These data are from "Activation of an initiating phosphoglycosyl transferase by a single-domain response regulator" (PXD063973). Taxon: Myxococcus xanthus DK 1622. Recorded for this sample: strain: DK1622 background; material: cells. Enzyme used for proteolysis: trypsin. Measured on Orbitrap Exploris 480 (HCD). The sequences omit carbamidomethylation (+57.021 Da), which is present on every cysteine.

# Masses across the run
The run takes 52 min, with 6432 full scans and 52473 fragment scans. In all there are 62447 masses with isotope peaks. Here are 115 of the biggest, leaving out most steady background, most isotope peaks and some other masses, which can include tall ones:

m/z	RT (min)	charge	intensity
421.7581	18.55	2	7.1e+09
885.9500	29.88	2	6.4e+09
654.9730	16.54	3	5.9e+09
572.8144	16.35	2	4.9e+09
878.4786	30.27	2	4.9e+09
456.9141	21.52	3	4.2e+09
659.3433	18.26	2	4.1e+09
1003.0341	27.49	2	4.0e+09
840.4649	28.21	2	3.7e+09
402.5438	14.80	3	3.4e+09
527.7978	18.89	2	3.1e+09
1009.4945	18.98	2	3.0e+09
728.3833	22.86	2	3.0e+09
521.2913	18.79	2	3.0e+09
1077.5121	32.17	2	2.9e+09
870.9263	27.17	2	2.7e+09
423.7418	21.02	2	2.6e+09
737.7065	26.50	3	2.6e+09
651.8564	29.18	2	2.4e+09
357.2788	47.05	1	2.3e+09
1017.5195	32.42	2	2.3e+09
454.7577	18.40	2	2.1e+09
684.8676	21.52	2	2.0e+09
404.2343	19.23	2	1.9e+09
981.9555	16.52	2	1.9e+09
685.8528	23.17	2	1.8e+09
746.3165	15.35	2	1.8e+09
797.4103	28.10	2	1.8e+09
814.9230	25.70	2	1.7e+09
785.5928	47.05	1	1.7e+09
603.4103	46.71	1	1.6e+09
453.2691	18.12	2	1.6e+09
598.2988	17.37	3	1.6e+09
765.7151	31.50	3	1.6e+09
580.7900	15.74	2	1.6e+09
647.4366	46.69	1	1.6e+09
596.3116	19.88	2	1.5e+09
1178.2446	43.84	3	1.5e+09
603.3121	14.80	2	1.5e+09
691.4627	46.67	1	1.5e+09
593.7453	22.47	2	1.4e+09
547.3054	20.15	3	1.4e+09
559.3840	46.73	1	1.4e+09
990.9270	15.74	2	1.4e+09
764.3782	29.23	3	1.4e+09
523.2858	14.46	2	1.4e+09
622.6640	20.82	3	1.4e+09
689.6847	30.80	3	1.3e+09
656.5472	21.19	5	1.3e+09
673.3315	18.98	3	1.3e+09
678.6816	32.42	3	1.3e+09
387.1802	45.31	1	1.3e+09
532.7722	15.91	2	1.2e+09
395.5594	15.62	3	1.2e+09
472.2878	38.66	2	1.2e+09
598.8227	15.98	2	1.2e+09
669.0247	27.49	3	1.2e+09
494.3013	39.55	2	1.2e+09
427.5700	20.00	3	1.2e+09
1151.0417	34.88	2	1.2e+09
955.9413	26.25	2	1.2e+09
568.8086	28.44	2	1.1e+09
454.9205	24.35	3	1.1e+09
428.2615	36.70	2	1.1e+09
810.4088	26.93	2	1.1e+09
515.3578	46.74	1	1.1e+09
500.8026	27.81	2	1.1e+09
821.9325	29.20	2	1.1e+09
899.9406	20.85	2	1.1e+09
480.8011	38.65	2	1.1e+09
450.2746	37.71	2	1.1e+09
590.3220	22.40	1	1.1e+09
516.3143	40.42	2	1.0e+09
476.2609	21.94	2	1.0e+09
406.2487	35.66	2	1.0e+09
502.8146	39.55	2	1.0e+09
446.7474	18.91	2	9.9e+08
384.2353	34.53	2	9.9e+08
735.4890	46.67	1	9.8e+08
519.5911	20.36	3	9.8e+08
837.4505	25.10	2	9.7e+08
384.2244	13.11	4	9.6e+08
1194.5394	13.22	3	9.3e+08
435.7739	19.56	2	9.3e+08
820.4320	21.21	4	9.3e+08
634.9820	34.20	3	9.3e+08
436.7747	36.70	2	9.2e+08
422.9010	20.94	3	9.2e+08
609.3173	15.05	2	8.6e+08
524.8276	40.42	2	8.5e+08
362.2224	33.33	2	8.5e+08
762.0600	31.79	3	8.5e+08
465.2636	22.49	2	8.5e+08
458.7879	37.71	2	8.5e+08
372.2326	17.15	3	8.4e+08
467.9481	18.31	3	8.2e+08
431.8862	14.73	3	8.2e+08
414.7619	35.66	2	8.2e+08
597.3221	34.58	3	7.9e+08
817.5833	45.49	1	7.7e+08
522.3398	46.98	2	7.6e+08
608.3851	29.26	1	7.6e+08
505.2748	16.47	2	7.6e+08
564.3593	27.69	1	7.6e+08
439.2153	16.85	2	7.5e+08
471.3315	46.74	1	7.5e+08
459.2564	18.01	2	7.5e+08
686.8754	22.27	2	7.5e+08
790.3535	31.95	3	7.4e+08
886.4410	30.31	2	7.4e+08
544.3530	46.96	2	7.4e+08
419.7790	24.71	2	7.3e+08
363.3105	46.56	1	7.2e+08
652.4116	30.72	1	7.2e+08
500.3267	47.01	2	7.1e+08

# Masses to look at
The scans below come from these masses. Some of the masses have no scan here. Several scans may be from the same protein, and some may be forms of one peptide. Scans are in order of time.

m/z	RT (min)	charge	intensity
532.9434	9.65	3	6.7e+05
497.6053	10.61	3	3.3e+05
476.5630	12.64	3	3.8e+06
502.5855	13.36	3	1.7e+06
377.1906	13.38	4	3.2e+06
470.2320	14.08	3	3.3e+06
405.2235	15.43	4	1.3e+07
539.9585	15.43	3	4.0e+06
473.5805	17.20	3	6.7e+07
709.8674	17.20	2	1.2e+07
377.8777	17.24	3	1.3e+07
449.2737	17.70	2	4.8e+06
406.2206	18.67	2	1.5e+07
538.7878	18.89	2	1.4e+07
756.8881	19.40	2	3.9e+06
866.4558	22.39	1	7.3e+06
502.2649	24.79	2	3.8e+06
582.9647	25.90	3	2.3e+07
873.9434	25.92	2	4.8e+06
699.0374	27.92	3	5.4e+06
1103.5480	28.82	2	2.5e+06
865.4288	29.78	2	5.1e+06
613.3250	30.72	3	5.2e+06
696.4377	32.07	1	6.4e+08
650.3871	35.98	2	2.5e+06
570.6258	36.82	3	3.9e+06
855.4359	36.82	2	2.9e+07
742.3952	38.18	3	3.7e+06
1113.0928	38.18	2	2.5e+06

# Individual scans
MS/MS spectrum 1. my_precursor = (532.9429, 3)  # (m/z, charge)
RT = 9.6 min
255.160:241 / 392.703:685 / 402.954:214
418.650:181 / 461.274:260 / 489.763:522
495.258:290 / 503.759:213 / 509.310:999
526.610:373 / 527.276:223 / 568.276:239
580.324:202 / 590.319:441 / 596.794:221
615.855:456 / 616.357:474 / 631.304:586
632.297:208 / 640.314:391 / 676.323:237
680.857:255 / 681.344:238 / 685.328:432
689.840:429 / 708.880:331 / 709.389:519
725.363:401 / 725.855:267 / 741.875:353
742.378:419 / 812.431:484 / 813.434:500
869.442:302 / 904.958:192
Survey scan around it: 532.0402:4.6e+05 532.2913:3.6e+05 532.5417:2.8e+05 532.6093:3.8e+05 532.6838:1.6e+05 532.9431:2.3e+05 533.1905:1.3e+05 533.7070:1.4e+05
Likeliest peptide: LLGRGEADGHEGSVAK at M+1
Confidence in the match: almost certain, 99%
Protein: histidine kinase (MXAN_6964, Q1CWZ4)
Fragment assignments: y8²⁺ = 392.70; b13-H2O²⁺ = 631.30; b8+i = 813.43; b8 = 812.43; y6 = 590.32; y14²⁺ = 685.33; b14²⁺ = 689.84; y15²⁺+i = 742.38; b15²⁺ = 725.36; b13²⁺ = 640.31; prec-H2O³⁺ = 526.61; y15²⁺ = 741.88; b9 = 869.44; y5 = 461.27; b11²⁺ = 568.28; y14-H2O²⁺ = 676.32; b12²⁺ = 596.79; b10²⁺ = 503.76

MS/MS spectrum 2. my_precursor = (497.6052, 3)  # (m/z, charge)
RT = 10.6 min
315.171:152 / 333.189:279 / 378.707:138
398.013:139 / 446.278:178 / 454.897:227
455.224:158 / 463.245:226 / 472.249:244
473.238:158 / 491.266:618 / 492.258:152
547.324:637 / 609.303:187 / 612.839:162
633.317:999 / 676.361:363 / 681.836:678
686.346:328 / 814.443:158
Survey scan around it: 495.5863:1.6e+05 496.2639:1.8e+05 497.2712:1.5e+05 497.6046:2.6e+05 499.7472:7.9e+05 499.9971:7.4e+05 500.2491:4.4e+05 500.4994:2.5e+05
Likeliest peptide: EGRLTEKETLASR at M+1
Confidence in the match: highly likely, 90%
Protein: Polyribonucleotide nucleotidyltransferase (pnp, Q1DAM1)
Fragment assignments: y5 = 547.32; prec-H2O³⁺ = 491.27; y6 = 676.36; b6 = 686.35; y3 = 333.19; b8²⁺ = 472.25; b8-H2O²⁺ = 463.25; y4 = 446.28; b7 = 814.44; a3 = 315.17

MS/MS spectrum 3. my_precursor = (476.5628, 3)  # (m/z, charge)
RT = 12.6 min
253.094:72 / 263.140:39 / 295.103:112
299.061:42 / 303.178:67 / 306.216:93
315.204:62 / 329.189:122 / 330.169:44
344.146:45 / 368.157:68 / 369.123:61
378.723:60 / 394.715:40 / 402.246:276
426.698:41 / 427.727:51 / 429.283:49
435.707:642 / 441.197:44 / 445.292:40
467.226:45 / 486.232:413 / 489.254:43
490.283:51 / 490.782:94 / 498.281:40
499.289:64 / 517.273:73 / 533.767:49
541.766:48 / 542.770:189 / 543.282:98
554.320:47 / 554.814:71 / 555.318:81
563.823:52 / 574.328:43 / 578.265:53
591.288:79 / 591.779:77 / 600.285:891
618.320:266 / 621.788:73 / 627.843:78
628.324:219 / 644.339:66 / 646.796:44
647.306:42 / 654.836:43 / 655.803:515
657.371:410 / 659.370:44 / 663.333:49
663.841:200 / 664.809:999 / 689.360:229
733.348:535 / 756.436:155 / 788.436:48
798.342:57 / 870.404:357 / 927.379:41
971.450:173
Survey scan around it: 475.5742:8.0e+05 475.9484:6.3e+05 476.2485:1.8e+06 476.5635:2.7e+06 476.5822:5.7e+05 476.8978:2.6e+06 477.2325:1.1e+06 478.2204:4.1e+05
Likeliest peptide: VEDLTHDTDVQR
Confidence in the match: almost certain, 99%
Protein: Lysophospholipase AgmH (agmH, Q1D3G9)
Fragment assignments: y11²⁺ = 664.81; y10²⁺ = 600.29; y7²⁺ = 435.71; y6 = 733.35; y11-H2O²⁺ = 655.80; y8²⁺ = 486.23; y7 = 870.40; y3 = 402.25; y5 = 618.32; y9²⁺ = 542.77; y8 = 971.45; y10-H2O²⁺ = 591.29; y10-NH3²⁺ = 591.78; y4 = 517.27; internal HD = 253.09; y2 = 303.18; y9-H2O²⁺ = 533.77; b3 = 344.15; internal DLTH = 467.23; y7-H2O²⁺ = 426.70

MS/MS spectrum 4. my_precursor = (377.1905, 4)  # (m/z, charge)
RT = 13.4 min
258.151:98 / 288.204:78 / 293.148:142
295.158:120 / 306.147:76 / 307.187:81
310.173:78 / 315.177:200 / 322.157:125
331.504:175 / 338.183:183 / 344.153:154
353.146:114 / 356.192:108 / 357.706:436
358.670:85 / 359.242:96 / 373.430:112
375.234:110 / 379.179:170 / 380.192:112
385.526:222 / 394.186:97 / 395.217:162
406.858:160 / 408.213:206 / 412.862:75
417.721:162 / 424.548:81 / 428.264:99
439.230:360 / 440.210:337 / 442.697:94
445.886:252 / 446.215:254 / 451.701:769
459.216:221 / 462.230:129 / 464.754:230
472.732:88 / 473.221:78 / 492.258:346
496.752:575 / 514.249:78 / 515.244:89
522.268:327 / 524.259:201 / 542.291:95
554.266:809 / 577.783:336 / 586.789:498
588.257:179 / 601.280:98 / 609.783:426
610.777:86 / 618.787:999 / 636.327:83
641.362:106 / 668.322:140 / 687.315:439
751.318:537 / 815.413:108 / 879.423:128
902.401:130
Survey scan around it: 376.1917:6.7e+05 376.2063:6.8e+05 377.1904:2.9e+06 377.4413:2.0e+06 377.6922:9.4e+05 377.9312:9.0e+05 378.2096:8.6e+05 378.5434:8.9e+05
Likeliest peptide: AVVEDLKYEHM[Oxidation]R
Confidence in the match: almost certain, 99%
Protein: Polyribonucleotide nucleotidyltransferase (pnp, Q1DAM1)
Fragment assignments: y9²⁺ = 618.79; y8²⁺ = 554.27; y7²⁺ = 496.75; y5 = 751.32; y9-CH4SO²⁺ = 586.79; y9-H2O²⁺ = 609.78; y6²⁺ = 440.21; y8-CH4SO²⁺ = 522.27; y10³⁺ = 445.89; y7-CH4SO²⁺ = 464.75; y3 = 459.22; y6-CH4SO²⁺ = 408.21; y4-CH4SO = 524.26; y4 = 588.26; y7³⁺ = 331.50; y3-CH4SO = 395.22; y10²⁺ = 668.32; y6 = 879.42; y2 = 322.16; y6-CH4SO = 815.41; y10-CH4SO²⁺ = 636.33; b5 = 514.25; y9³⁺ = 412.86

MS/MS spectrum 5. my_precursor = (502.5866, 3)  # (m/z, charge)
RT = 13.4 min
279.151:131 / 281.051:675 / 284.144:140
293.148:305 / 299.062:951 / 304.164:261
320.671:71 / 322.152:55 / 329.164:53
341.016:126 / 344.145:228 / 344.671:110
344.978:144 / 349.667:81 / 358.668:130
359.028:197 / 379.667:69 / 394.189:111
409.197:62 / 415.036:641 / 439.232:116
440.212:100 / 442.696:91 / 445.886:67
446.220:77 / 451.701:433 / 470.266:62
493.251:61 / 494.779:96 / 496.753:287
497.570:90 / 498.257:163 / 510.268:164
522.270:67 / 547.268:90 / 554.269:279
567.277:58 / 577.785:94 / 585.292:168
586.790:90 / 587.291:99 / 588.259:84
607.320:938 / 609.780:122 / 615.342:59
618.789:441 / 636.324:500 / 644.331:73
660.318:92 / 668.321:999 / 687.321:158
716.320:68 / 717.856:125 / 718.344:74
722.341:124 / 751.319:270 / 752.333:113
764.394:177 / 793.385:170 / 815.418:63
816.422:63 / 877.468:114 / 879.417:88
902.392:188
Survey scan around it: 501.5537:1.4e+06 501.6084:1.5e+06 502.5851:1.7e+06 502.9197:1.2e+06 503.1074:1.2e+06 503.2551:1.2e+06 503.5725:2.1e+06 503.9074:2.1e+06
Same neutral mass as scan 4, in a different charge state and at about the same time. Recurring here: scan 4's y5, y6, y6²⁺, y7²⁺, y8²⁺, y9²⁺, y10²⁺ and y10³⁺.
Likeliest peptide: AVVEDLKYEHM[Oxidation]R
Confidence in the match: almost certain, 99%
Protein: Polyribonucleotide nucleotidyltransferase (pnp, Q1DAM1)
Fragment assignments: y10²⁺ = 668.32; y10-CH4SO²⁺ = 636.32; y9²⁺ = 618.79; y7²⁺ = 496.75; y8²⁺ = 554.27; y5 = 751.32; internal VED = 344.15; y5-CH4SO = 687.32; y11²⁺ = 717.86; y9-H2O²⁺ = 609.78; y6²⁺ = 440.21; y9-CH4SO²⁺+i = 587.29; y9-CH4SO²⁺ = 586.79; y6 = 879.42; y4 = 588.26; y10³⁺+i = 446.22; y10³⁺ = 445.89; y8-CH4SO²⁺ = 522.27; y6-CH4SO+i = 816.42; y6-CH4SO = 815.42; y2 = 322.15
Likely also present: FRGHSMADPATYR/3 at m/z 503.57, with y3 = 439.23; b4 = 498.26; y4 = 510.27; b5 = 585.29; y5 = 607.32; y7 = 793.39; b8 = 902.39

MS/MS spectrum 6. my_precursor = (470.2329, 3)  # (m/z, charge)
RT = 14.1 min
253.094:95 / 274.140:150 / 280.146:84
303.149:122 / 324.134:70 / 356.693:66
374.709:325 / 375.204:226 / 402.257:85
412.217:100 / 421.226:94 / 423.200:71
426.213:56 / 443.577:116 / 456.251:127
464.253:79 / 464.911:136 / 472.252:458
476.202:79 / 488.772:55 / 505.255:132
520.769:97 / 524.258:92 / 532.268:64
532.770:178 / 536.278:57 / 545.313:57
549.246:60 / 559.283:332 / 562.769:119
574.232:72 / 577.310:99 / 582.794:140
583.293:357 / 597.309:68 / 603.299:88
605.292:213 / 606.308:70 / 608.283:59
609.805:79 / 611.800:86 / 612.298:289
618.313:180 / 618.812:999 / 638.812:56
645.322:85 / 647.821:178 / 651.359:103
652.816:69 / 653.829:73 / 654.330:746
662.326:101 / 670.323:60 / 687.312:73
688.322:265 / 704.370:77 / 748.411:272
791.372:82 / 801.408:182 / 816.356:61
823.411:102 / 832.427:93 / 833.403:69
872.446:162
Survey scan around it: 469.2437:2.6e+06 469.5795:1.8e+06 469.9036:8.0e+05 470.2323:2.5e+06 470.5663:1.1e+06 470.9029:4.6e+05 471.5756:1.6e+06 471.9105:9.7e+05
Likeliest peptide: NAVDHALESPEAR
Confidence in the match: almost certain, 99%
Protein: histidine kinase (MXAN_6964, Q1CWZ4)
Fragment assignments: y4 = 472.25; y5 = 559.28; y11²⁺ = 612.30; y6 = 688.32; y3 = 375.20; y7 = 801.41; y12²⁺ = 647.82; y8 = 872.45; y9²⁺ = 505.26; y10²⁺ = 562.77; y11-H2O²⁺ = 603.30; y5²⁺ = 280.15; internal AVDH = 423.20; y6-H2O = 670.32; b6 = 608.28; y12-H2O²⁺ = 638.81

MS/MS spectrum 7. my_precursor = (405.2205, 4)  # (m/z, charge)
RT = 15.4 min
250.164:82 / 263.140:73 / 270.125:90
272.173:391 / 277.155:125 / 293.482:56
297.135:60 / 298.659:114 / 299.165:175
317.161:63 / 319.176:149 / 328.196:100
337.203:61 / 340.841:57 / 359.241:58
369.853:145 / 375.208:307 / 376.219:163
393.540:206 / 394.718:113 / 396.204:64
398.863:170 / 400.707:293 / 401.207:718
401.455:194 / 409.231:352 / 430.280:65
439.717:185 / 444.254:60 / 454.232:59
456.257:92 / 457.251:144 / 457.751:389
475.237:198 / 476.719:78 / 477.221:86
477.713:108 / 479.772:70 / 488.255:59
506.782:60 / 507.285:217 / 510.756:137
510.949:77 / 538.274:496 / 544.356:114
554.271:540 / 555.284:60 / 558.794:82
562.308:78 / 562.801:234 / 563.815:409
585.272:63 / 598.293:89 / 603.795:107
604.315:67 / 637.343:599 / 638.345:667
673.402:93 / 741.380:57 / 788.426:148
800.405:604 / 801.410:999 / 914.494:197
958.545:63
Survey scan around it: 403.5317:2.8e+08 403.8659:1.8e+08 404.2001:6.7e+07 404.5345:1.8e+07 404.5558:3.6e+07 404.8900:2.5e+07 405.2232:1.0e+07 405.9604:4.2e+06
Likeliest peptide: SFEKPAAVDEGLRAK
Confidence in the match: highly likely, 90%
Protein: Polyribonucleotide nucleotidyltransferase (pnp, Q1DAM1)
Fragment assignments: y11²⁺ = 563.82; y11³⁺ = 376.22; y7 = 788.43; y5 = 544.36; y7²⁺ = 394.72; y6-H2O²⁺ = 328.20; y6 = 673.40; y14³⁺ = 510.95; y9²⁺ = 479.77; y9 = 958.55; y6²⁺ = 337.20; y8²⁺ = 444.25; y10-NH3²⁺ = 506.78
Likely also present: AQVLYVEHPR/3 at m/z 404.55, with y2 = 272.17; y3 = 409.23; y4 = 538.27; y5 = 637.34; y6 = 800.41

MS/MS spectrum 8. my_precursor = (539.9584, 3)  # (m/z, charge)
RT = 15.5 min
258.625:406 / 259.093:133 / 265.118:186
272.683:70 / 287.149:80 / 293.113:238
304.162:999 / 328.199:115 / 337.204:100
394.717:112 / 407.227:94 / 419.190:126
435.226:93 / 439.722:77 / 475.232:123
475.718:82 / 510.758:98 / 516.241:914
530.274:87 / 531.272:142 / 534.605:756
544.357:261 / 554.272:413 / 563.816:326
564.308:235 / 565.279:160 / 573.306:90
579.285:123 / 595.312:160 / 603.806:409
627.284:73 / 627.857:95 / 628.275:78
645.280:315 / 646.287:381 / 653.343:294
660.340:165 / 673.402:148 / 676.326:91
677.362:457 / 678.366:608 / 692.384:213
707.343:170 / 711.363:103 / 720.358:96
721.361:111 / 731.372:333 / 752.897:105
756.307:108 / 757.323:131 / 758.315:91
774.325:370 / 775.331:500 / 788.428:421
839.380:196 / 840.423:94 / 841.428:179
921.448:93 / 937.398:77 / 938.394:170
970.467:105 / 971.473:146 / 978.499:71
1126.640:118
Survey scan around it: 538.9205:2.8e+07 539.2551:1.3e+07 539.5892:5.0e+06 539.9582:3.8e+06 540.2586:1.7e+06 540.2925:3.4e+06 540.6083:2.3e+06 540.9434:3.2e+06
Same neutral mass as scan 7, in a different charge state and at about the same time. Shared peaks include scan 7's y5, y6, y6²⁺, y7, y7²⁺ and y11²⁺.
Likeliest peptide: SFEKPAAVDEGLRAK
Confidence in the match: almost certain, 99%
Protein: Polyribonucleotide nucleotidyltransferase (pnp, Q1DAM1)
Fragment assignments: y7 = 788.43; b7 = 731.37; y11²⁺ = 563.82; y5 = 544.36; y13²⁺ = 692.38; b6 = 660.34; y6 = 673.40; y6-H2O²⁺ = 328.20; y7²⁺ = 394.72; y6²⁺ = 337.20; y12²⁺ = 627.86; y5²⁺ = 272.68
Likely also present: NKYTGLYEEPDER/3 at m/z 538.59, with y2 = 304.16; y3 = 419.19; y4 = 516.24; b6 = 677.36; y6 = 774.33; b7 = 840.42; y7 = 937.40

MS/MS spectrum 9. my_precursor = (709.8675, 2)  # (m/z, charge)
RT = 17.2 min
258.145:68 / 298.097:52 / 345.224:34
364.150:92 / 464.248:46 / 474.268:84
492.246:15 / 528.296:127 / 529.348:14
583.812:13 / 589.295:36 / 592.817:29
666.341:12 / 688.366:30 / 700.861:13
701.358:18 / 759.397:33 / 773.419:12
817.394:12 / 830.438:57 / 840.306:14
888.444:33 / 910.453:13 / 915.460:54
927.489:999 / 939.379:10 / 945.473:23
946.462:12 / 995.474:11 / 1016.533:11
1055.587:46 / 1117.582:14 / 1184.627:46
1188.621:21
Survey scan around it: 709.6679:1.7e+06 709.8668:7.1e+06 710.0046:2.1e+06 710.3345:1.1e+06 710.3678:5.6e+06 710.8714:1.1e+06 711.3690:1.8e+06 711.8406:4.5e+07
Against scan 7, this peptide measures about 199.13 Da lighter. Moved by the same mass, divided by the ion's charge: scan 7's y5 to 345.22 (y3 here), y6 to 474.27 (y4 here), y9 to 759.40 (y7 here), y11²⁺ to 464.25 (y9²⁺ here).
Likeliest peptide: SFEKPAAVDEGLR
Confidence in the match: almost certain, 99%
Protein: Polyribonucleotide nucleotidyltransferase (pnp, Q1DAM1)
Fragment assignments: y9 = 927.49; y10²⁺ = 528.30; b3 = 364.15; y4 = 474.27; internal EK = 258.15; b8 = 830.44; y10 = 1055.59; y9²⁺ = 464.25; y11 = 1184.63; b5 = 589.30; y3 = 345.22; y7 = 759.40; y6 = 688.37; y11²⁺ = 592.82; b9 = 945.47; prec-NH3²⁺ = 701.36; b4 = 492.25; y11-H2O²⁺ = 583.81; prec-H2O²⁺ = 700.86; y9-NH3 = 910.45

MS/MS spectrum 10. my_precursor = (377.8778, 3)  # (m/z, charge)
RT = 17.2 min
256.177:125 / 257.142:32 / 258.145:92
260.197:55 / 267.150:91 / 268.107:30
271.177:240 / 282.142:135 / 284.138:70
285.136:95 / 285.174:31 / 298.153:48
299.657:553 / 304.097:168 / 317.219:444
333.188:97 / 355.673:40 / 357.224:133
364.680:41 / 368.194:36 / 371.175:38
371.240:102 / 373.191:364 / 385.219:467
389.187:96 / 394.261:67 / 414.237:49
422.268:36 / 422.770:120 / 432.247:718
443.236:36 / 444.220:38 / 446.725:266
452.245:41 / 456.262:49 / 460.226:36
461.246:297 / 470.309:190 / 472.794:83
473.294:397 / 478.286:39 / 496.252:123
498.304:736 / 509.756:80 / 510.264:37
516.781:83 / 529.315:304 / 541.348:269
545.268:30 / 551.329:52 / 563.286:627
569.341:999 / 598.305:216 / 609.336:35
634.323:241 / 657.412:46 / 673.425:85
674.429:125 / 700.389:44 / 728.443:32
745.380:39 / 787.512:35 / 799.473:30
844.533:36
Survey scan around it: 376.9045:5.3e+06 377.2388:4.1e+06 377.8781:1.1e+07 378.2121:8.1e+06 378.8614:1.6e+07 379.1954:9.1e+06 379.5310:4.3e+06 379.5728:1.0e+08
Likeliest peptide: VRELAMDGIK
Confidence in the match: almost certain, 99%
Protein: Polyribonucleotide nucleotidyltransferase (pnp, Q1DAM1)
Fragment assignments: b5 = 569.34; b4 = 498.30; y4 = 432.25; y5 = 563.29; b3 = 385.22; y3 = 317.22; a5 = 541.35; y6 = 634.32; a4 = 470.31; internal MDG = 304.10; a3 = 357.22; b2 = 256.18; y9²⁺ = 516.78; y2 = 260.20; b5-H2O = 551.33; y4-H2O = 414.24; b3-NH3 = 368.19; b5²⁺ = 285.17
Likely also present: EIFFHQSAR/3 at m/z 378.86, with y3 = 333.19; y4 = 461.25; y5 = 598.31; y6 = 745.38

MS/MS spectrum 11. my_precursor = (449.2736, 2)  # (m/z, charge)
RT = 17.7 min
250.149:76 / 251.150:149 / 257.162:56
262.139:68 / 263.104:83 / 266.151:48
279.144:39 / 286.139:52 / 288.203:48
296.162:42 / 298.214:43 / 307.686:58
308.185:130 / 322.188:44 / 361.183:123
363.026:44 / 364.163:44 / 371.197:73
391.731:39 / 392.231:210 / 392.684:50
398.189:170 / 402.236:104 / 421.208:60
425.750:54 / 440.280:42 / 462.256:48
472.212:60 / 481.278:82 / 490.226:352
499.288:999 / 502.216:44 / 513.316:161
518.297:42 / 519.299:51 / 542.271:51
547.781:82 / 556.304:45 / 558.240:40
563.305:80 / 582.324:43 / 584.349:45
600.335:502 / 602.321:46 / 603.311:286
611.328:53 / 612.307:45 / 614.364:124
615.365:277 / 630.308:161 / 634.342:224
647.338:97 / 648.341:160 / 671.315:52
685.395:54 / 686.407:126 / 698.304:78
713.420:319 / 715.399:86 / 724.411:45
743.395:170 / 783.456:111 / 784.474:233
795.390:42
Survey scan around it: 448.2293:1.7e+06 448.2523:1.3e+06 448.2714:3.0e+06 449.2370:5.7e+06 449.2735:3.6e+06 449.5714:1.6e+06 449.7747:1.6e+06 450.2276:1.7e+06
Likeliest peptide: LAITPPASK
Confidence in the match: almost certain, 99%
Protein: Lysophospholipase AgmH (agmH, Q1D3G9)
Fragment assignments: y5 = 499.29; y6 = 600.34; y7 = 713.42; y4 = 402.24; y5-H2O = 481.28; y5²⁺ = 250.15; internal PPA = 266.15; y6-H2O = 582.32; b3 = 298.21; internal TPP = 296.16

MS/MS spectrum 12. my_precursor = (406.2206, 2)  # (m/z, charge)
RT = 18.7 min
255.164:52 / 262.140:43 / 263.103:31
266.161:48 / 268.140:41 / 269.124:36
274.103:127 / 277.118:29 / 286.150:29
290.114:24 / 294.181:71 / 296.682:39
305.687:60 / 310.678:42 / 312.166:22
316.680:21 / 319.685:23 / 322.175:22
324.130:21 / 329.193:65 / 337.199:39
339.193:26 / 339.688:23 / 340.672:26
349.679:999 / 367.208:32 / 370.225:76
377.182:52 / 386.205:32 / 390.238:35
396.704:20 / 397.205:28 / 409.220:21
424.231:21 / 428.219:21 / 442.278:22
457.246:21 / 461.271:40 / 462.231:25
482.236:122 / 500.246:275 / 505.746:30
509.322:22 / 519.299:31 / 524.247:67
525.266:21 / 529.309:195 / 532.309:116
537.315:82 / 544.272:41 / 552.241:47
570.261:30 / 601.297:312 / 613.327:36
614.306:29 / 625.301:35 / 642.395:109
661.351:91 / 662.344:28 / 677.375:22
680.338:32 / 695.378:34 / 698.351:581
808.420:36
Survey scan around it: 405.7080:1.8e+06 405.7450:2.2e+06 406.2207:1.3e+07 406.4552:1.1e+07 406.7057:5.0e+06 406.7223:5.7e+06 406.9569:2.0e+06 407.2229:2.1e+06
Likeliest peptide: IPGSYFK
Confidence in the match: almost certain, 99%
Protein: Polyribonucleotide nucleotidyltransferase (pnp, Q1DAM1)
Fragment assignments: y6²⁺ = 349.68; y6 = 698.35; y5 = 601.30; b5-H2O = 500.25; y2 = 294.18; y4 = 544.27; y6-H2O = 680.34; y6-H2O²⁺ = 340.67; y3 = 457.25
Likely also present: ERVDLSDFEAAKDK/4 at m/z 406.46, with y2 = 262.14; b2 = 286.15; y3 = 390.24; y4 = 461.27; y5 = 532.31; b5 = 613.33; y6 = 661.35; y7 = 808.42

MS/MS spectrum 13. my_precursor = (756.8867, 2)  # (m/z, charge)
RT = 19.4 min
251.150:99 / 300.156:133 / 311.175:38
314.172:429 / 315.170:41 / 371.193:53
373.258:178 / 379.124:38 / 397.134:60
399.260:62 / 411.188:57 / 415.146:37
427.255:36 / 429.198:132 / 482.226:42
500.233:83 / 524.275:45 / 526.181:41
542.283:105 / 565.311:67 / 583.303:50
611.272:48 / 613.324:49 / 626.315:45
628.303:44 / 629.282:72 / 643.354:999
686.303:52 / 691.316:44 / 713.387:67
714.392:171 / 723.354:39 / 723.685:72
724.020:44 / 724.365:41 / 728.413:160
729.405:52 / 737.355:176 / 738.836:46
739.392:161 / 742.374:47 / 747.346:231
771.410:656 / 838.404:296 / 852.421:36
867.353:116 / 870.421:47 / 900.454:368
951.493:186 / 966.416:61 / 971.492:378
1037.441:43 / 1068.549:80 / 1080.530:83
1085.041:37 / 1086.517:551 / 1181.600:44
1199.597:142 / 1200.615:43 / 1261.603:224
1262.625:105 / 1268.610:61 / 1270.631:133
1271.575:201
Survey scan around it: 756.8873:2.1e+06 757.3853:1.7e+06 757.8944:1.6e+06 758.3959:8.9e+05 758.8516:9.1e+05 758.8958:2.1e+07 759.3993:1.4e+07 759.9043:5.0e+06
Likeliest peptide: LEALDAEGAPGGSVAR
Confidence in the match: almost certain, 99%
Protein: histidine kinase (MXAN_6964, Q1CWZ4)
Fragment assignments: y7 = 643.35; y9 = 771.41; y12 = 1086.52; b3 = 314.17; y11 = 971.49; y10 = 900.45; y8 = 714.39; y13 = 1199.60; internal ALD = 300.16; y14 = 1270.63; internal EALD = 429.20; b5 = 542.28; a4 = 399.26; internal ALDA = 371.19; b6 = 613.32; b9 = 870.42; b5-H2O = 524.28; y13-H2O = 1181.60; b9-H2O = 852.42; b4 = 427.26

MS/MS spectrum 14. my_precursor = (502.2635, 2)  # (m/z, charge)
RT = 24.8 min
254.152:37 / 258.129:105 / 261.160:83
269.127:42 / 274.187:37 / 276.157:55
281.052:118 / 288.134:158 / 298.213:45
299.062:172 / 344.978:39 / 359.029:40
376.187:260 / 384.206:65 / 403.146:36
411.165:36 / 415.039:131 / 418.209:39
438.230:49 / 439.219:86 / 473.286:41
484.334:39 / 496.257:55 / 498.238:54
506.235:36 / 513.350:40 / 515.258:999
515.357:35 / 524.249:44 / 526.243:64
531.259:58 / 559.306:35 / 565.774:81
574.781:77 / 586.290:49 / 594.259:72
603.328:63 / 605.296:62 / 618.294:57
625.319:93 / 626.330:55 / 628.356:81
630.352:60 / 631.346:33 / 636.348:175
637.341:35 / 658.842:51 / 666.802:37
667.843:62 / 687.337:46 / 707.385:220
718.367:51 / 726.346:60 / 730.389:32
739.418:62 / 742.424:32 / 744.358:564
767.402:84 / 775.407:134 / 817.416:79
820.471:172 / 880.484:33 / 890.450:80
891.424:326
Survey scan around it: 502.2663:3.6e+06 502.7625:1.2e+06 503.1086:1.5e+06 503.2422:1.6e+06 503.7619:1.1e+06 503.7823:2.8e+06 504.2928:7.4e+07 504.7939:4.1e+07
Likeliest peptide: LDFIPGADR
Confidence in the match: almost certain, 98%
Protein: histidine kinase (MXAN_6964, Q1CWZ4)
Fragment assignments: y5 = 515.26; b3 = 376.19; y7 = 775.41; y5²⁺ = 258.13; y8 = 890.45; y5-NH3 = 498.24; y4 = 418.21

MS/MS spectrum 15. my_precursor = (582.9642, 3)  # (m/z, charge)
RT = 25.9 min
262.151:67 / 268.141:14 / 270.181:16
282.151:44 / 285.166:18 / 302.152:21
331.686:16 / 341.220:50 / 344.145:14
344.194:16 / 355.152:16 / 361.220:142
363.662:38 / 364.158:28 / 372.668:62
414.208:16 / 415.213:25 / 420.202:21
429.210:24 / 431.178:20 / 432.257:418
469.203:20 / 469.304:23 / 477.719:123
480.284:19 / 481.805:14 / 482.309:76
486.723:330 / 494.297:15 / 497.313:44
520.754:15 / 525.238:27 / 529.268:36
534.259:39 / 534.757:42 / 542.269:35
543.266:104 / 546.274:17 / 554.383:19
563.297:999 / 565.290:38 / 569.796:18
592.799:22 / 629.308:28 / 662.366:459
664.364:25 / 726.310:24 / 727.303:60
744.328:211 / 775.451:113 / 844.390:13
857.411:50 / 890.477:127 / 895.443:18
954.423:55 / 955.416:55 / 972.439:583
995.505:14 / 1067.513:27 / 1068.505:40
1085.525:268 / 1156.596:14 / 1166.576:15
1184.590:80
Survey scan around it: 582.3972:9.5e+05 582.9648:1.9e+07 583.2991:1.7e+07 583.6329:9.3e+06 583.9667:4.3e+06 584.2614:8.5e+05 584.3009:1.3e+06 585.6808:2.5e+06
Likeliest peptide: QREQSDLDLVMAVSR
Confidence in the match: almost certain, 99%
Protein: Polyribonucleotide nucleotidyltransferase (pnp, Q1DAM1)
Fragment assignments: y5 = 563.30; b8 = 972.44; y6 = 662.37; y4 = 432.26; b8²⁺ = 486.72; b9 = 1085.53; b6 = 744.33; y3 = 361.22; y8 = 890.48; b8-H2O²⁺ = 477.72; y7 = 775.45; b9²⁺ = 543.27; b10 = 1184.59; y2 = 262.15; b6²⁺ = 372.67; b6-NH3 = 727.30; b8-NH3 = 955.42; b8-H2O = 954.42; b7 = 857.41; y5²⁺ = 282.15; b9-NH3²⁺ = 534.76; b9-NH3 = 1068.51; b9-H2O²⁺ = 534.26; b6-H2O²⁺ = 363.66; b4 = 542.27; b6-NH3²⁺ = 364.16; b9-H2O = 1067.51; b4-NH3 = 525.24; b7²⁺ = 429.21; b6-H2O = 726.31; b10²⁺ = 592.80; b7-H2O²⁺ = 420.20; internal VMA = 302.15; internal SDLD = 431.18; b2 = 285.17; y5-NH3 = 546.27; y3-NH3 = 344.19; y6²⁺ = 331.69; b3 = 414.21; b10-H2O = 1166.58; a10 = 1156.60; b2-NH3 = 268.14; internal DLD = 344.15

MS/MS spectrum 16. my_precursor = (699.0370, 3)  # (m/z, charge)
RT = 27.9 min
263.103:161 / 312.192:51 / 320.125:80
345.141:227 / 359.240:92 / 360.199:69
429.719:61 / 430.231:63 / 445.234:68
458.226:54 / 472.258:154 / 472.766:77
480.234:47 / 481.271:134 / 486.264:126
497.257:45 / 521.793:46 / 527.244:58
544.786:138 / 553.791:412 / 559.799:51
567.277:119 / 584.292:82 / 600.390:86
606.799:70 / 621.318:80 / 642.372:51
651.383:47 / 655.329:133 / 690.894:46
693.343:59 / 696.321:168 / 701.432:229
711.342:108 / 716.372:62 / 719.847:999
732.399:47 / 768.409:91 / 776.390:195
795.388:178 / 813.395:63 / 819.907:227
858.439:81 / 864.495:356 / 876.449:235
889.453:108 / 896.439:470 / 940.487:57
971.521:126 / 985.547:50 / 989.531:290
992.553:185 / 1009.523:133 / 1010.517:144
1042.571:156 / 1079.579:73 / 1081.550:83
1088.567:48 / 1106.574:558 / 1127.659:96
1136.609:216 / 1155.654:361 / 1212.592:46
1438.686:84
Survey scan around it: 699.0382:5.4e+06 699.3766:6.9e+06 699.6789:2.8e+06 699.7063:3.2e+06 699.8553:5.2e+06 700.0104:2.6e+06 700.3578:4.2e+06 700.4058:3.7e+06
Likeliest peptide: EKKDIDFLPLTVEYQEK
Confidence in the match: highly likely, 90%
Protein: Polyribonucleotide nucleotidyltransferase (pnp, Q1DAM1)
Fragment assignments: y9 = 1106.57; y7 = 896.44; y9²⁺ = 553.79; b8 = 989.53; b7 = 876.45; y6 = 795.39; y5 = 696.32; y9-H2O²⁺ = 544.79; y8 = 1009.52; b8-H2O = 971.52; b8-H2O²⁺ = 486.26; y4 = 567.28; b7-H2O = 858.44; b7-H2O²⁺ = 429.72; internal PLT = 312.19; y9-H2O = 1088.57
Likely also present: SEQLSLPEMANQLASHGQR/3 at m/z 699.34, with b3 = 345.14; y3 = 360.20; b4 = 458.23; y4 = 497.26; y5 = 584.29; y6 = 655.33; y7 = 768.41; y9 = 1010.52; y10 = 1081.55; y11 = 1212.59; y13 = 1438.69

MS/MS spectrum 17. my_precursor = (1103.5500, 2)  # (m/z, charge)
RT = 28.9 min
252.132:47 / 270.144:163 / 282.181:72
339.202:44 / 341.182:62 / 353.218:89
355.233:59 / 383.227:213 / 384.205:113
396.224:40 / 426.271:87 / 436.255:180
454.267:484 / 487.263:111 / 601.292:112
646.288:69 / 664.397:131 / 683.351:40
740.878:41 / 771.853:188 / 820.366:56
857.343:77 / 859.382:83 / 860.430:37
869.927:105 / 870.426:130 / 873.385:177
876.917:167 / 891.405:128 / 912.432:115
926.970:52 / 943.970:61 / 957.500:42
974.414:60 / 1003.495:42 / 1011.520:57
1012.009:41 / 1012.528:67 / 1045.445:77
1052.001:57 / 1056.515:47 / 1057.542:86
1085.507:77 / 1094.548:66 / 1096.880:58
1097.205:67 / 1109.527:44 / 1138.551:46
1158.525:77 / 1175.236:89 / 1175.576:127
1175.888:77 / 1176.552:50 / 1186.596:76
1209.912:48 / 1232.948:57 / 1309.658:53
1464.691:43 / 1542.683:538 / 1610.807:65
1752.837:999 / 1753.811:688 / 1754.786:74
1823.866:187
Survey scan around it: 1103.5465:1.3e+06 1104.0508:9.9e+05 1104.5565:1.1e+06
Likeliest peptide: TPALAPLPESALADEEPEEAR
Confidence in the match: highly likely, 90%
Protein: histidine kinase (MXAN_6964, Q1CWZ4)
Fragment assignments: y16 = 1752.84; y14 = 1542.68; b5 = 454.27; b4 = 383.23; y14²⁺ = 771.85; y17 = 1823.87; b5-H2O = 436.26; y16²⁺ = 876.92; b3 = 270.14; b7 = 664.40; y17²⁺ = 912.43; y5 = 601.29; internal PALA = 353.22; a5 = 426.27; y7 = 859.38; y9 = 1045.45; y10 = 1158.53; internal PAL = 282.18; prec-H2O²⁺ = 1094.55; y8 = 974.41; a4 = 355.23; b3-H2O = 252.13

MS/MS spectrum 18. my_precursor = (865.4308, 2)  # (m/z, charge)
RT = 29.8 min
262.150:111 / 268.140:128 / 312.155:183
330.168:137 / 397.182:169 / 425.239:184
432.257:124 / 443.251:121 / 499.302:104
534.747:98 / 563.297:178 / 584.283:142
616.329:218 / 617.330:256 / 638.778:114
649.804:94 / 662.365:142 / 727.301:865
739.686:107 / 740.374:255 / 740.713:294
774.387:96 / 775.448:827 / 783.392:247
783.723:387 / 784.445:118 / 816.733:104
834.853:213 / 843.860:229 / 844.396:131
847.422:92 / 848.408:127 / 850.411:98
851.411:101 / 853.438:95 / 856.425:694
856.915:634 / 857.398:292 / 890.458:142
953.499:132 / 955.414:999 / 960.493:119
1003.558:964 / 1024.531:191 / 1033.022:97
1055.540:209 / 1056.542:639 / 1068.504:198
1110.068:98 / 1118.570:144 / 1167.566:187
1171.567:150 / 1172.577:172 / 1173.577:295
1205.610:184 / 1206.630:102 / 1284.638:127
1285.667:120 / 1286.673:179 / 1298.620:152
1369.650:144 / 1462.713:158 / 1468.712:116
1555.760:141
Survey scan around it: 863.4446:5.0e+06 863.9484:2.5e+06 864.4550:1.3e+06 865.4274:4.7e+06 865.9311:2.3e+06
Relative to scan 15, this peptide measures about 17.02 Da lighter. Shared peaks include scan 15's y2, y4, y5, y6 and y7. Shifted by that mass: scan 15's b2 to 268.14, b3 to 397.18, b6 to 727.30, b8 to 955.41, b9 to 1068.50.
Likeliest peptide: [Gln->pyro-Glu]-QREQSDLDLVMAVSR
Confidence in the match: almost certain, 99%
Protein: Polyribonucleotide nucleotidyltransferase (pnp, Q1DAM1)
Fragment assignments: b8 = 955.41; y9 = 1003.56; b6 = 727.30; y7 = 775.45; prec-H2O²⁺ = 856.43; prec-NH3²⁺ = 856.92; b9 = 1068.50; b10 = 1167.57; y11 = 1205.61; y5 = 563.30; b3 = 397.18; y13 = 1462.71; b11 = 1298.62; y10 = 1118.57; b12 = 1369.65; b10²⁺ = 584.28; y6 = 662.37; b14 = 1555.76; b2 = 268.14; y4 = 432.26; b13 = 1468.71; y2 = 262.15; b9²⁺ = 534.75; b11²⁺ = 649.80

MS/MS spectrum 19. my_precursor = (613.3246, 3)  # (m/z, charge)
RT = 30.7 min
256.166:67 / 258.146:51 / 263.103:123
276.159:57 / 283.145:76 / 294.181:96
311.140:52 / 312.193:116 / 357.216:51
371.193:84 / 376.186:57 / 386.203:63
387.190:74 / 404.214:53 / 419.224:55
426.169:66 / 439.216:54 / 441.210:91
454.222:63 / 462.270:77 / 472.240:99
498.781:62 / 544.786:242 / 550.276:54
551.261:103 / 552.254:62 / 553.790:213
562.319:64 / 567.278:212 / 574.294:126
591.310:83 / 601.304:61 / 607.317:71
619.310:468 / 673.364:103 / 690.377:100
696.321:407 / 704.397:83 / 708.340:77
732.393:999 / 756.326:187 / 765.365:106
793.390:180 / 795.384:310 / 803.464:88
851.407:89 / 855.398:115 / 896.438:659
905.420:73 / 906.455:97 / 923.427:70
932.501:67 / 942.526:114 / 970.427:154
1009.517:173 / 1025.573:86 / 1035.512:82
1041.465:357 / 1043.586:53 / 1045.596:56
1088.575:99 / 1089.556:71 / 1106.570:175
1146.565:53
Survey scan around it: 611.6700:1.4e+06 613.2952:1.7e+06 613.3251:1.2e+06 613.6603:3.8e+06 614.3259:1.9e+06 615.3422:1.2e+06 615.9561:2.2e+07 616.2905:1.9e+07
Compared with scan 16, the neutral mass is about 257.14 Da lighter. Shared peaks include scan 16's y4, y5, y6, y7, y8, y9 and y9²⁺. Shifted by that mass: scan 16's b7 to 619.31 (b5 here), b8 to 732.39 (b6 here).
Likeliest peptide: KDIDFLPLTVEYQEK
Confidence in the match: almost certain, 99%
Protein: Polyribonucleotide nucleotidyltransferase (pnp, Q1DAM1)
Fragment assignments: b6 = 732.39; y7 = 896.44; b5 = 619.31; y5 = 696.32; y6 = 795.38; y9-H2O²⁺ = 544.79; y9²⁺ = 553.79; y4 = 567.28; y9 = 1106.57; y8 = 1009.52; internal DF = 263.10; internal PLT = 312.19; b8 = 942.53; b4 = 472.24; internal PLT-H2O = 294.18; b9-H2O = 1025.57; a6 = 704.40; a5 = 591.31; y3-NH3 = 387.19; prec-H2O³⁺ = 607.32; y9-NH3 = 1089.56; y3-H2O = 386.20; b5-H2O = 601.30; y2 = 276.16; internal IDF = 376.19; y3 = 404.21; b9 = 1043.59; b3 = 357.22; y2-H2O = 258.15

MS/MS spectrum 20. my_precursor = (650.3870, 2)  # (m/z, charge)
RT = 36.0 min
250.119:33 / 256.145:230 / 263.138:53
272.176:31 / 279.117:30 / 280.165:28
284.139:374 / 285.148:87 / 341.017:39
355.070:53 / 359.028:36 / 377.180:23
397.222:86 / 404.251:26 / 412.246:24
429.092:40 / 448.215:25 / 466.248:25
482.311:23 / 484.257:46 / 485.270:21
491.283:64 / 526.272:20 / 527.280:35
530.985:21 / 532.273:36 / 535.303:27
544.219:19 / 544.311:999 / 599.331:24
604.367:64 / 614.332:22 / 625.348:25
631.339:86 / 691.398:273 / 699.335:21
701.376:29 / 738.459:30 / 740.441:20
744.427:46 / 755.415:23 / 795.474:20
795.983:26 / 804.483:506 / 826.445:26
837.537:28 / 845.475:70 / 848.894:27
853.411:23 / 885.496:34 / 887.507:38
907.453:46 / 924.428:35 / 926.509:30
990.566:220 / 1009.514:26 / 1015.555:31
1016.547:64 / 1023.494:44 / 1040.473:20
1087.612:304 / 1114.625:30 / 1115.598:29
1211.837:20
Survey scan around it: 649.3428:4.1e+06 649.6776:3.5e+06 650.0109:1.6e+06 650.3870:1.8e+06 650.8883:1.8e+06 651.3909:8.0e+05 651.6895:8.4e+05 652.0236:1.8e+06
Likeliest peptide: LVPWLSISSGLK
Confidence in the match: almost certain, 99%
Protein: Lysophospholipase AgmH (agmH, Q1D3G9)
Fragment assignments: y10²⁺ = 544.31; y8 = 804.48; internal PW = 284.14; y10 = 1087.61; y7 = 691.40; internal PW-CO = 256.15; y9 = 990.57; internal PWL = 397.22; y5 = 491.28; y6 = 604.37; internal PWLS = 484.26; y10-H2O²⁺ = 535.30; y4 = 404.25

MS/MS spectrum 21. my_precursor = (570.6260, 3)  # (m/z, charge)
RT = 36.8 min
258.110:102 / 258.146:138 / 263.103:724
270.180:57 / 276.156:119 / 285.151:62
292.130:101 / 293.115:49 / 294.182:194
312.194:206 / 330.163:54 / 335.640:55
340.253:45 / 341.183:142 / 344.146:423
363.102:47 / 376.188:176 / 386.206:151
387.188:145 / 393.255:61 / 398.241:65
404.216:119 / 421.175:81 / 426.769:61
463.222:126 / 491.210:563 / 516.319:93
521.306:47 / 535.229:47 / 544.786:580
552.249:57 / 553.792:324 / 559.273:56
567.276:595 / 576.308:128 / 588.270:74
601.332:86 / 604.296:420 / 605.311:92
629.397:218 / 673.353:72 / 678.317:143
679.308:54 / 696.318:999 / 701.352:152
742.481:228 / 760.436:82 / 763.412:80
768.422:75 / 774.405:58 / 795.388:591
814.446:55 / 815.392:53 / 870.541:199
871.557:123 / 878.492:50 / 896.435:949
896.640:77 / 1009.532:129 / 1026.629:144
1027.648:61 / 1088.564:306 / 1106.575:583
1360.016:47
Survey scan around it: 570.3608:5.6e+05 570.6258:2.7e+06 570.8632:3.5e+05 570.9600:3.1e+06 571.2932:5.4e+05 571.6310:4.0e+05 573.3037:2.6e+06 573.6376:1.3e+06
Compared with scan 19, the neutral mass is about 128.10 Da lighter. Shared peaks include that scan's y3, y4, y5, y6, y7, y8, y9 and y9²⁺. Moved by the same mass: scan 19's b4 to 344.15 (b3 here), b5 to 491.21 (b4 here), b6 to 604.30 (b5 here), b8 to 814.45 (b7 here).
Likeliest peptide: DIDFLPLTVEYQEK
Confidence in the match: almost certain, 99%
Protein: Polyribonucleotide nucleotidyltransferase (pnp, Q1DAM1)
Fragment assignments: y5 = 696.32; y7 = 896.44; internal DF = 263.10; y4 = 567.28; y6 = 795.39; y9 = 1106.58; y9-H2O²⁺ = 544.79; b4 = 491.21; b3 = 344.15; b5 = 604.30; y9²⁺ = 553.79; y9-H2O = 1088.56; internal PLT = 312.19; internal PLT-H2O = 294.18; internal IDF = 376.19; b6 = 701.35; y3-H2O = 386.21; y3-NH3 = 387.19; y5-H2O = 678.32; y2-H2O = 258.15; y8 = 1009.53; a5 = 576.31; a4 = 463.22; y2 = 276.16; y3 = 404.22; internal QE = 258.11; internal YQ = 292.13; y10-H2O²⁺ = 601.33; internal EYQ = 421.18; a6 = 673.35; b7 = 814.45; internal EY = 293.12

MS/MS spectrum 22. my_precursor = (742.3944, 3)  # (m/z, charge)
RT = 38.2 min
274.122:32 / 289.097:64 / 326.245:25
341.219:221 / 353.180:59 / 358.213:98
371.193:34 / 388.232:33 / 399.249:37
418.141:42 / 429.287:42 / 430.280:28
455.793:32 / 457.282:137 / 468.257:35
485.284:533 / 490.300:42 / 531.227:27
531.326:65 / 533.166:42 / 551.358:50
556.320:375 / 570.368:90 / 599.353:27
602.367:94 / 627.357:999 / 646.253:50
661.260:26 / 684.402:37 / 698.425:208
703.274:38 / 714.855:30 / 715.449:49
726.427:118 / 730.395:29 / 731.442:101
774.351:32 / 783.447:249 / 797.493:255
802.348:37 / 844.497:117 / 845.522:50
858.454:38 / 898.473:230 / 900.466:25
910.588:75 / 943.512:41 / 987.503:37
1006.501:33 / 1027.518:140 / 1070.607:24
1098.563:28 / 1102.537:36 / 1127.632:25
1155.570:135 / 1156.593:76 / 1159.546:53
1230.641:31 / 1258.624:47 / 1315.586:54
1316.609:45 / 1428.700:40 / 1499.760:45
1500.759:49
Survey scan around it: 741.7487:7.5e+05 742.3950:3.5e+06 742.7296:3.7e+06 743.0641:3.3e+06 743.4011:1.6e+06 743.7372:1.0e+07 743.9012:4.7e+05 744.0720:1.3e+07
Likeliest peptide: IQVPLFVLCGAEDGVAAPAAAR
Confidence in the match: almost certain, 99%
Protein: Lysophospholipase AgmH (agmH, Q1D3G9)
Fragment assignments: y7 = 627.36; y5 = 485.28; y6 = 556.32; b7 = 797.49; y9 = 783.45; y10 = 898.47; b3 = 341.22; b6 = 698.43; y11 = 1027.52; internal VPLF = 457.28; y13 = 1155.57; y8 = 726.43; internal PLF = 358.21; internal PLFVL = 570.37; b8 = 910.59; internal CGA = 289.10; b5 = 551.36; b14+i = 1500.76; b14 = 1499.76; internal CGAE = 418.14; y15 = 1428.70; y5-NH3 = 468.26; y4 = 388.23; internal LC = 274.12; y15²⁺ = 714.86; internal PLFVLC = 730.40; y12 = 1098.56; b10 = 1127.63; b9 = 1070.61

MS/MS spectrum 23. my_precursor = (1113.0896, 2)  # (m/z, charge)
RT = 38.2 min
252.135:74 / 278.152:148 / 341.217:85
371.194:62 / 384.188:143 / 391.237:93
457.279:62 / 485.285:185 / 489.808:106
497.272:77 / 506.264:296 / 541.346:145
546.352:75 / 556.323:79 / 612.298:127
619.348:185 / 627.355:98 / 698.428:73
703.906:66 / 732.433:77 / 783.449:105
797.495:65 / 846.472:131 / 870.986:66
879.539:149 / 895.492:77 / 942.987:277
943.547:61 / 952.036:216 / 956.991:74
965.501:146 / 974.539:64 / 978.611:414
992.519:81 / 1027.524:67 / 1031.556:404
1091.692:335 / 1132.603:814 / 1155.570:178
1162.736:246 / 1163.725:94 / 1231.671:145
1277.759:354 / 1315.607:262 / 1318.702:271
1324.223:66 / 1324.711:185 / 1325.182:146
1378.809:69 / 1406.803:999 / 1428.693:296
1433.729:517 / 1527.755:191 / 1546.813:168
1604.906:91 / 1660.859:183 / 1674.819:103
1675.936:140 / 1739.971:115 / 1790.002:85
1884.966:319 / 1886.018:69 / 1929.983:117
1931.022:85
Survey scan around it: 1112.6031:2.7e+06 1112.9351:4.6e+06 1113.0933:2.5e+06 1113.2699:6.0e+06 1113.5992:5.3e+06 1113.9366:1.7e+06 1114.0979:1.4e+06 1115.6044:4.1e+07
The same neutral mass as scan 22, at another charge and at about the same time. The peaks in common include scan 22's b7, y5, y6, y7, y9, y11, y13 and y15.
Likeliest peptide: IQVPLFVLCGAEDGVAAPAAAR
Confidence in the match: almost certain, 99%
Protein: Lysophospholipase AgmH (agmH, Q1D3G9)
Fragment assignments: y19 = 1884.97; y15 = 1428.69; y19²⁺ = 942.99; y14 = 1315.61; y16 = 1527.76; y5 = 485.29; y13 = 1155.57; y9 = 783.45; y17 = 1674.82; y7 = 627.36; b3 = 341.22; y20²⁺ = 992.52; y6 = 556.32; b6 = 698.43; y11 = 1027.52; b7 = 797.50; internal VPLF = 457.28
Likely also present: ALVTRPQLVLADEPTANLDSVTGQNIIDLMK/3 at m/z 1112.60, with y2 = 278.15; y3 = 391.24; y4 = 506.26; b5 = 541.35; y5 = 619.35; y6 = 732.43; y7 = 846.47; b8 = 879.54; y8 = 974.54; b9 = 978.61; y9 = 1031.56; b10 = 1091.69; y10 = 1132.60; b11 = 1162.74; y11 = 1231.67; b12 = 1277.76; y12 = 1318.70; b13 = 1406.80; y13 = 1433.73; y14 = 1546.81; b15 = 1604.91; y15 = 1660.86; b16 = 1675.94

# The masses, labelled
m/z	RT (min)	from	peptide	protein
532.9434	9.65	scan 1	LLGRGEADGHEGSVAK at M+1	histidine kinase (Q1CWZ4)
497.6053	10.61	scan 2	EGRLTEKETLASR at M+1	pnp
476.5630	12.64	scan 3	VEDLTHDTDVQR	agmH
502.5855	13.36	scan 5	AVVEDLKYEHM[Oxidation]R	pnp
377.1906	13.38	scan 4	AVVEDLKYEHM[Oxidation]R	pnp
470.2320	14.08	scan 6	NAVDHALESPEAR	histidine kinase (Q1CWZ4)
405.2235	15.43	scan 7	SFEKPAAVDEGLRAK	pnp
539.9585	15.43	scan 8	SFEKPAAVDEGLRAK	pnp
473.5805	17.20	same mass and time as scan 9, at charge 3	SFEKPAAVDEGLR	pnp
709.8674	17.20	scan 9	SFEKPAAVDEGLR	pnp
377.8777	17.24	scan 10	VRELAMDGIK	pnp
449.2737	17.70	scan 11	LAITPPASK	agmH
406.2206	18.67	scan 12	IPGSYFK	pnp
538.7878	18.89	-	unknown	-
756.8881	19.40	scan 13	LEALDAEGAPGGSVAR	histidine kinase (Q1CWZ4)
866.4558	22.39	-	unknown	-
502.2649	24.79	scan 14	LDFIPGADR	histidine kinase (Q1CWZ4)
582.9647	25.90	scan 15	QREQSDLDLVMAVSR	pnp
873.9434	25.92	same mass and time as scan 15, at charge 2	QREQSDLDLVMAVSR	pnp
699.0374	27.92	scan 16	EKKDIDFLPLTVEYQEK	pnp
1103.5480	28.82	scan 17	TPALAPLPESALADEEPEEAR	histidine kinase (Q1CWZ4)
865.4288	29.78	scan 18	[Gln->pyro-Glu]-QREQSDLDLVMAVSR	pnp
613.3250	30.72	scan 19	KDIDFLPLTVEYQEK	pnp
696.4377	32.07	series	likely an ethoxylated polymer, one of a series with steps of C2H4O	-
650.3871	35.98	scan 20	LVPWLSISSGLK	agmH
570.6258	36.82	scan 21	DIDFLPLTVEYQEK	pnp
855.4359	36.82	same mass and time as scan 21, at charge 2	DIDFLPLTVEYQEK	pnp
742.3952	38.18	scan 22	IQVPLFVLCGAEDGVAAPAAAR	agmH
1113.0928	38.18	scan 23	IQVPLFVLCGAEDGVAAPAAAR	agmH

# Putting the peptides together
- Scans 1, 6, 13, 14 and 17: 5 peptides of histidine kinase (MXAN_6964, Q1CWZ4). These scans cover residues 124-139, 176-184, 256-276, 400-412 and 586-601 of its 683 residues.
- Scans 2, 4, 5, 7, 8, 9, 10, 12, 15, 16, 18, 19 and 21: 10 peptides of Polyribonucleotide nucleotidyltransferase (pnp, Q1DAM1). These scans cover residues 46-62, 69-75, 77-89, 165-179, 228-252 and 296-307 of its 722 residues.
- Scans 3, 11, 20, 22 and 23: 4 peptides of Lysophospholipase AgmH (agmH, Q1D3G9). These scans cover residues 139-147, 157-180 and 214-235 of its 279 residues.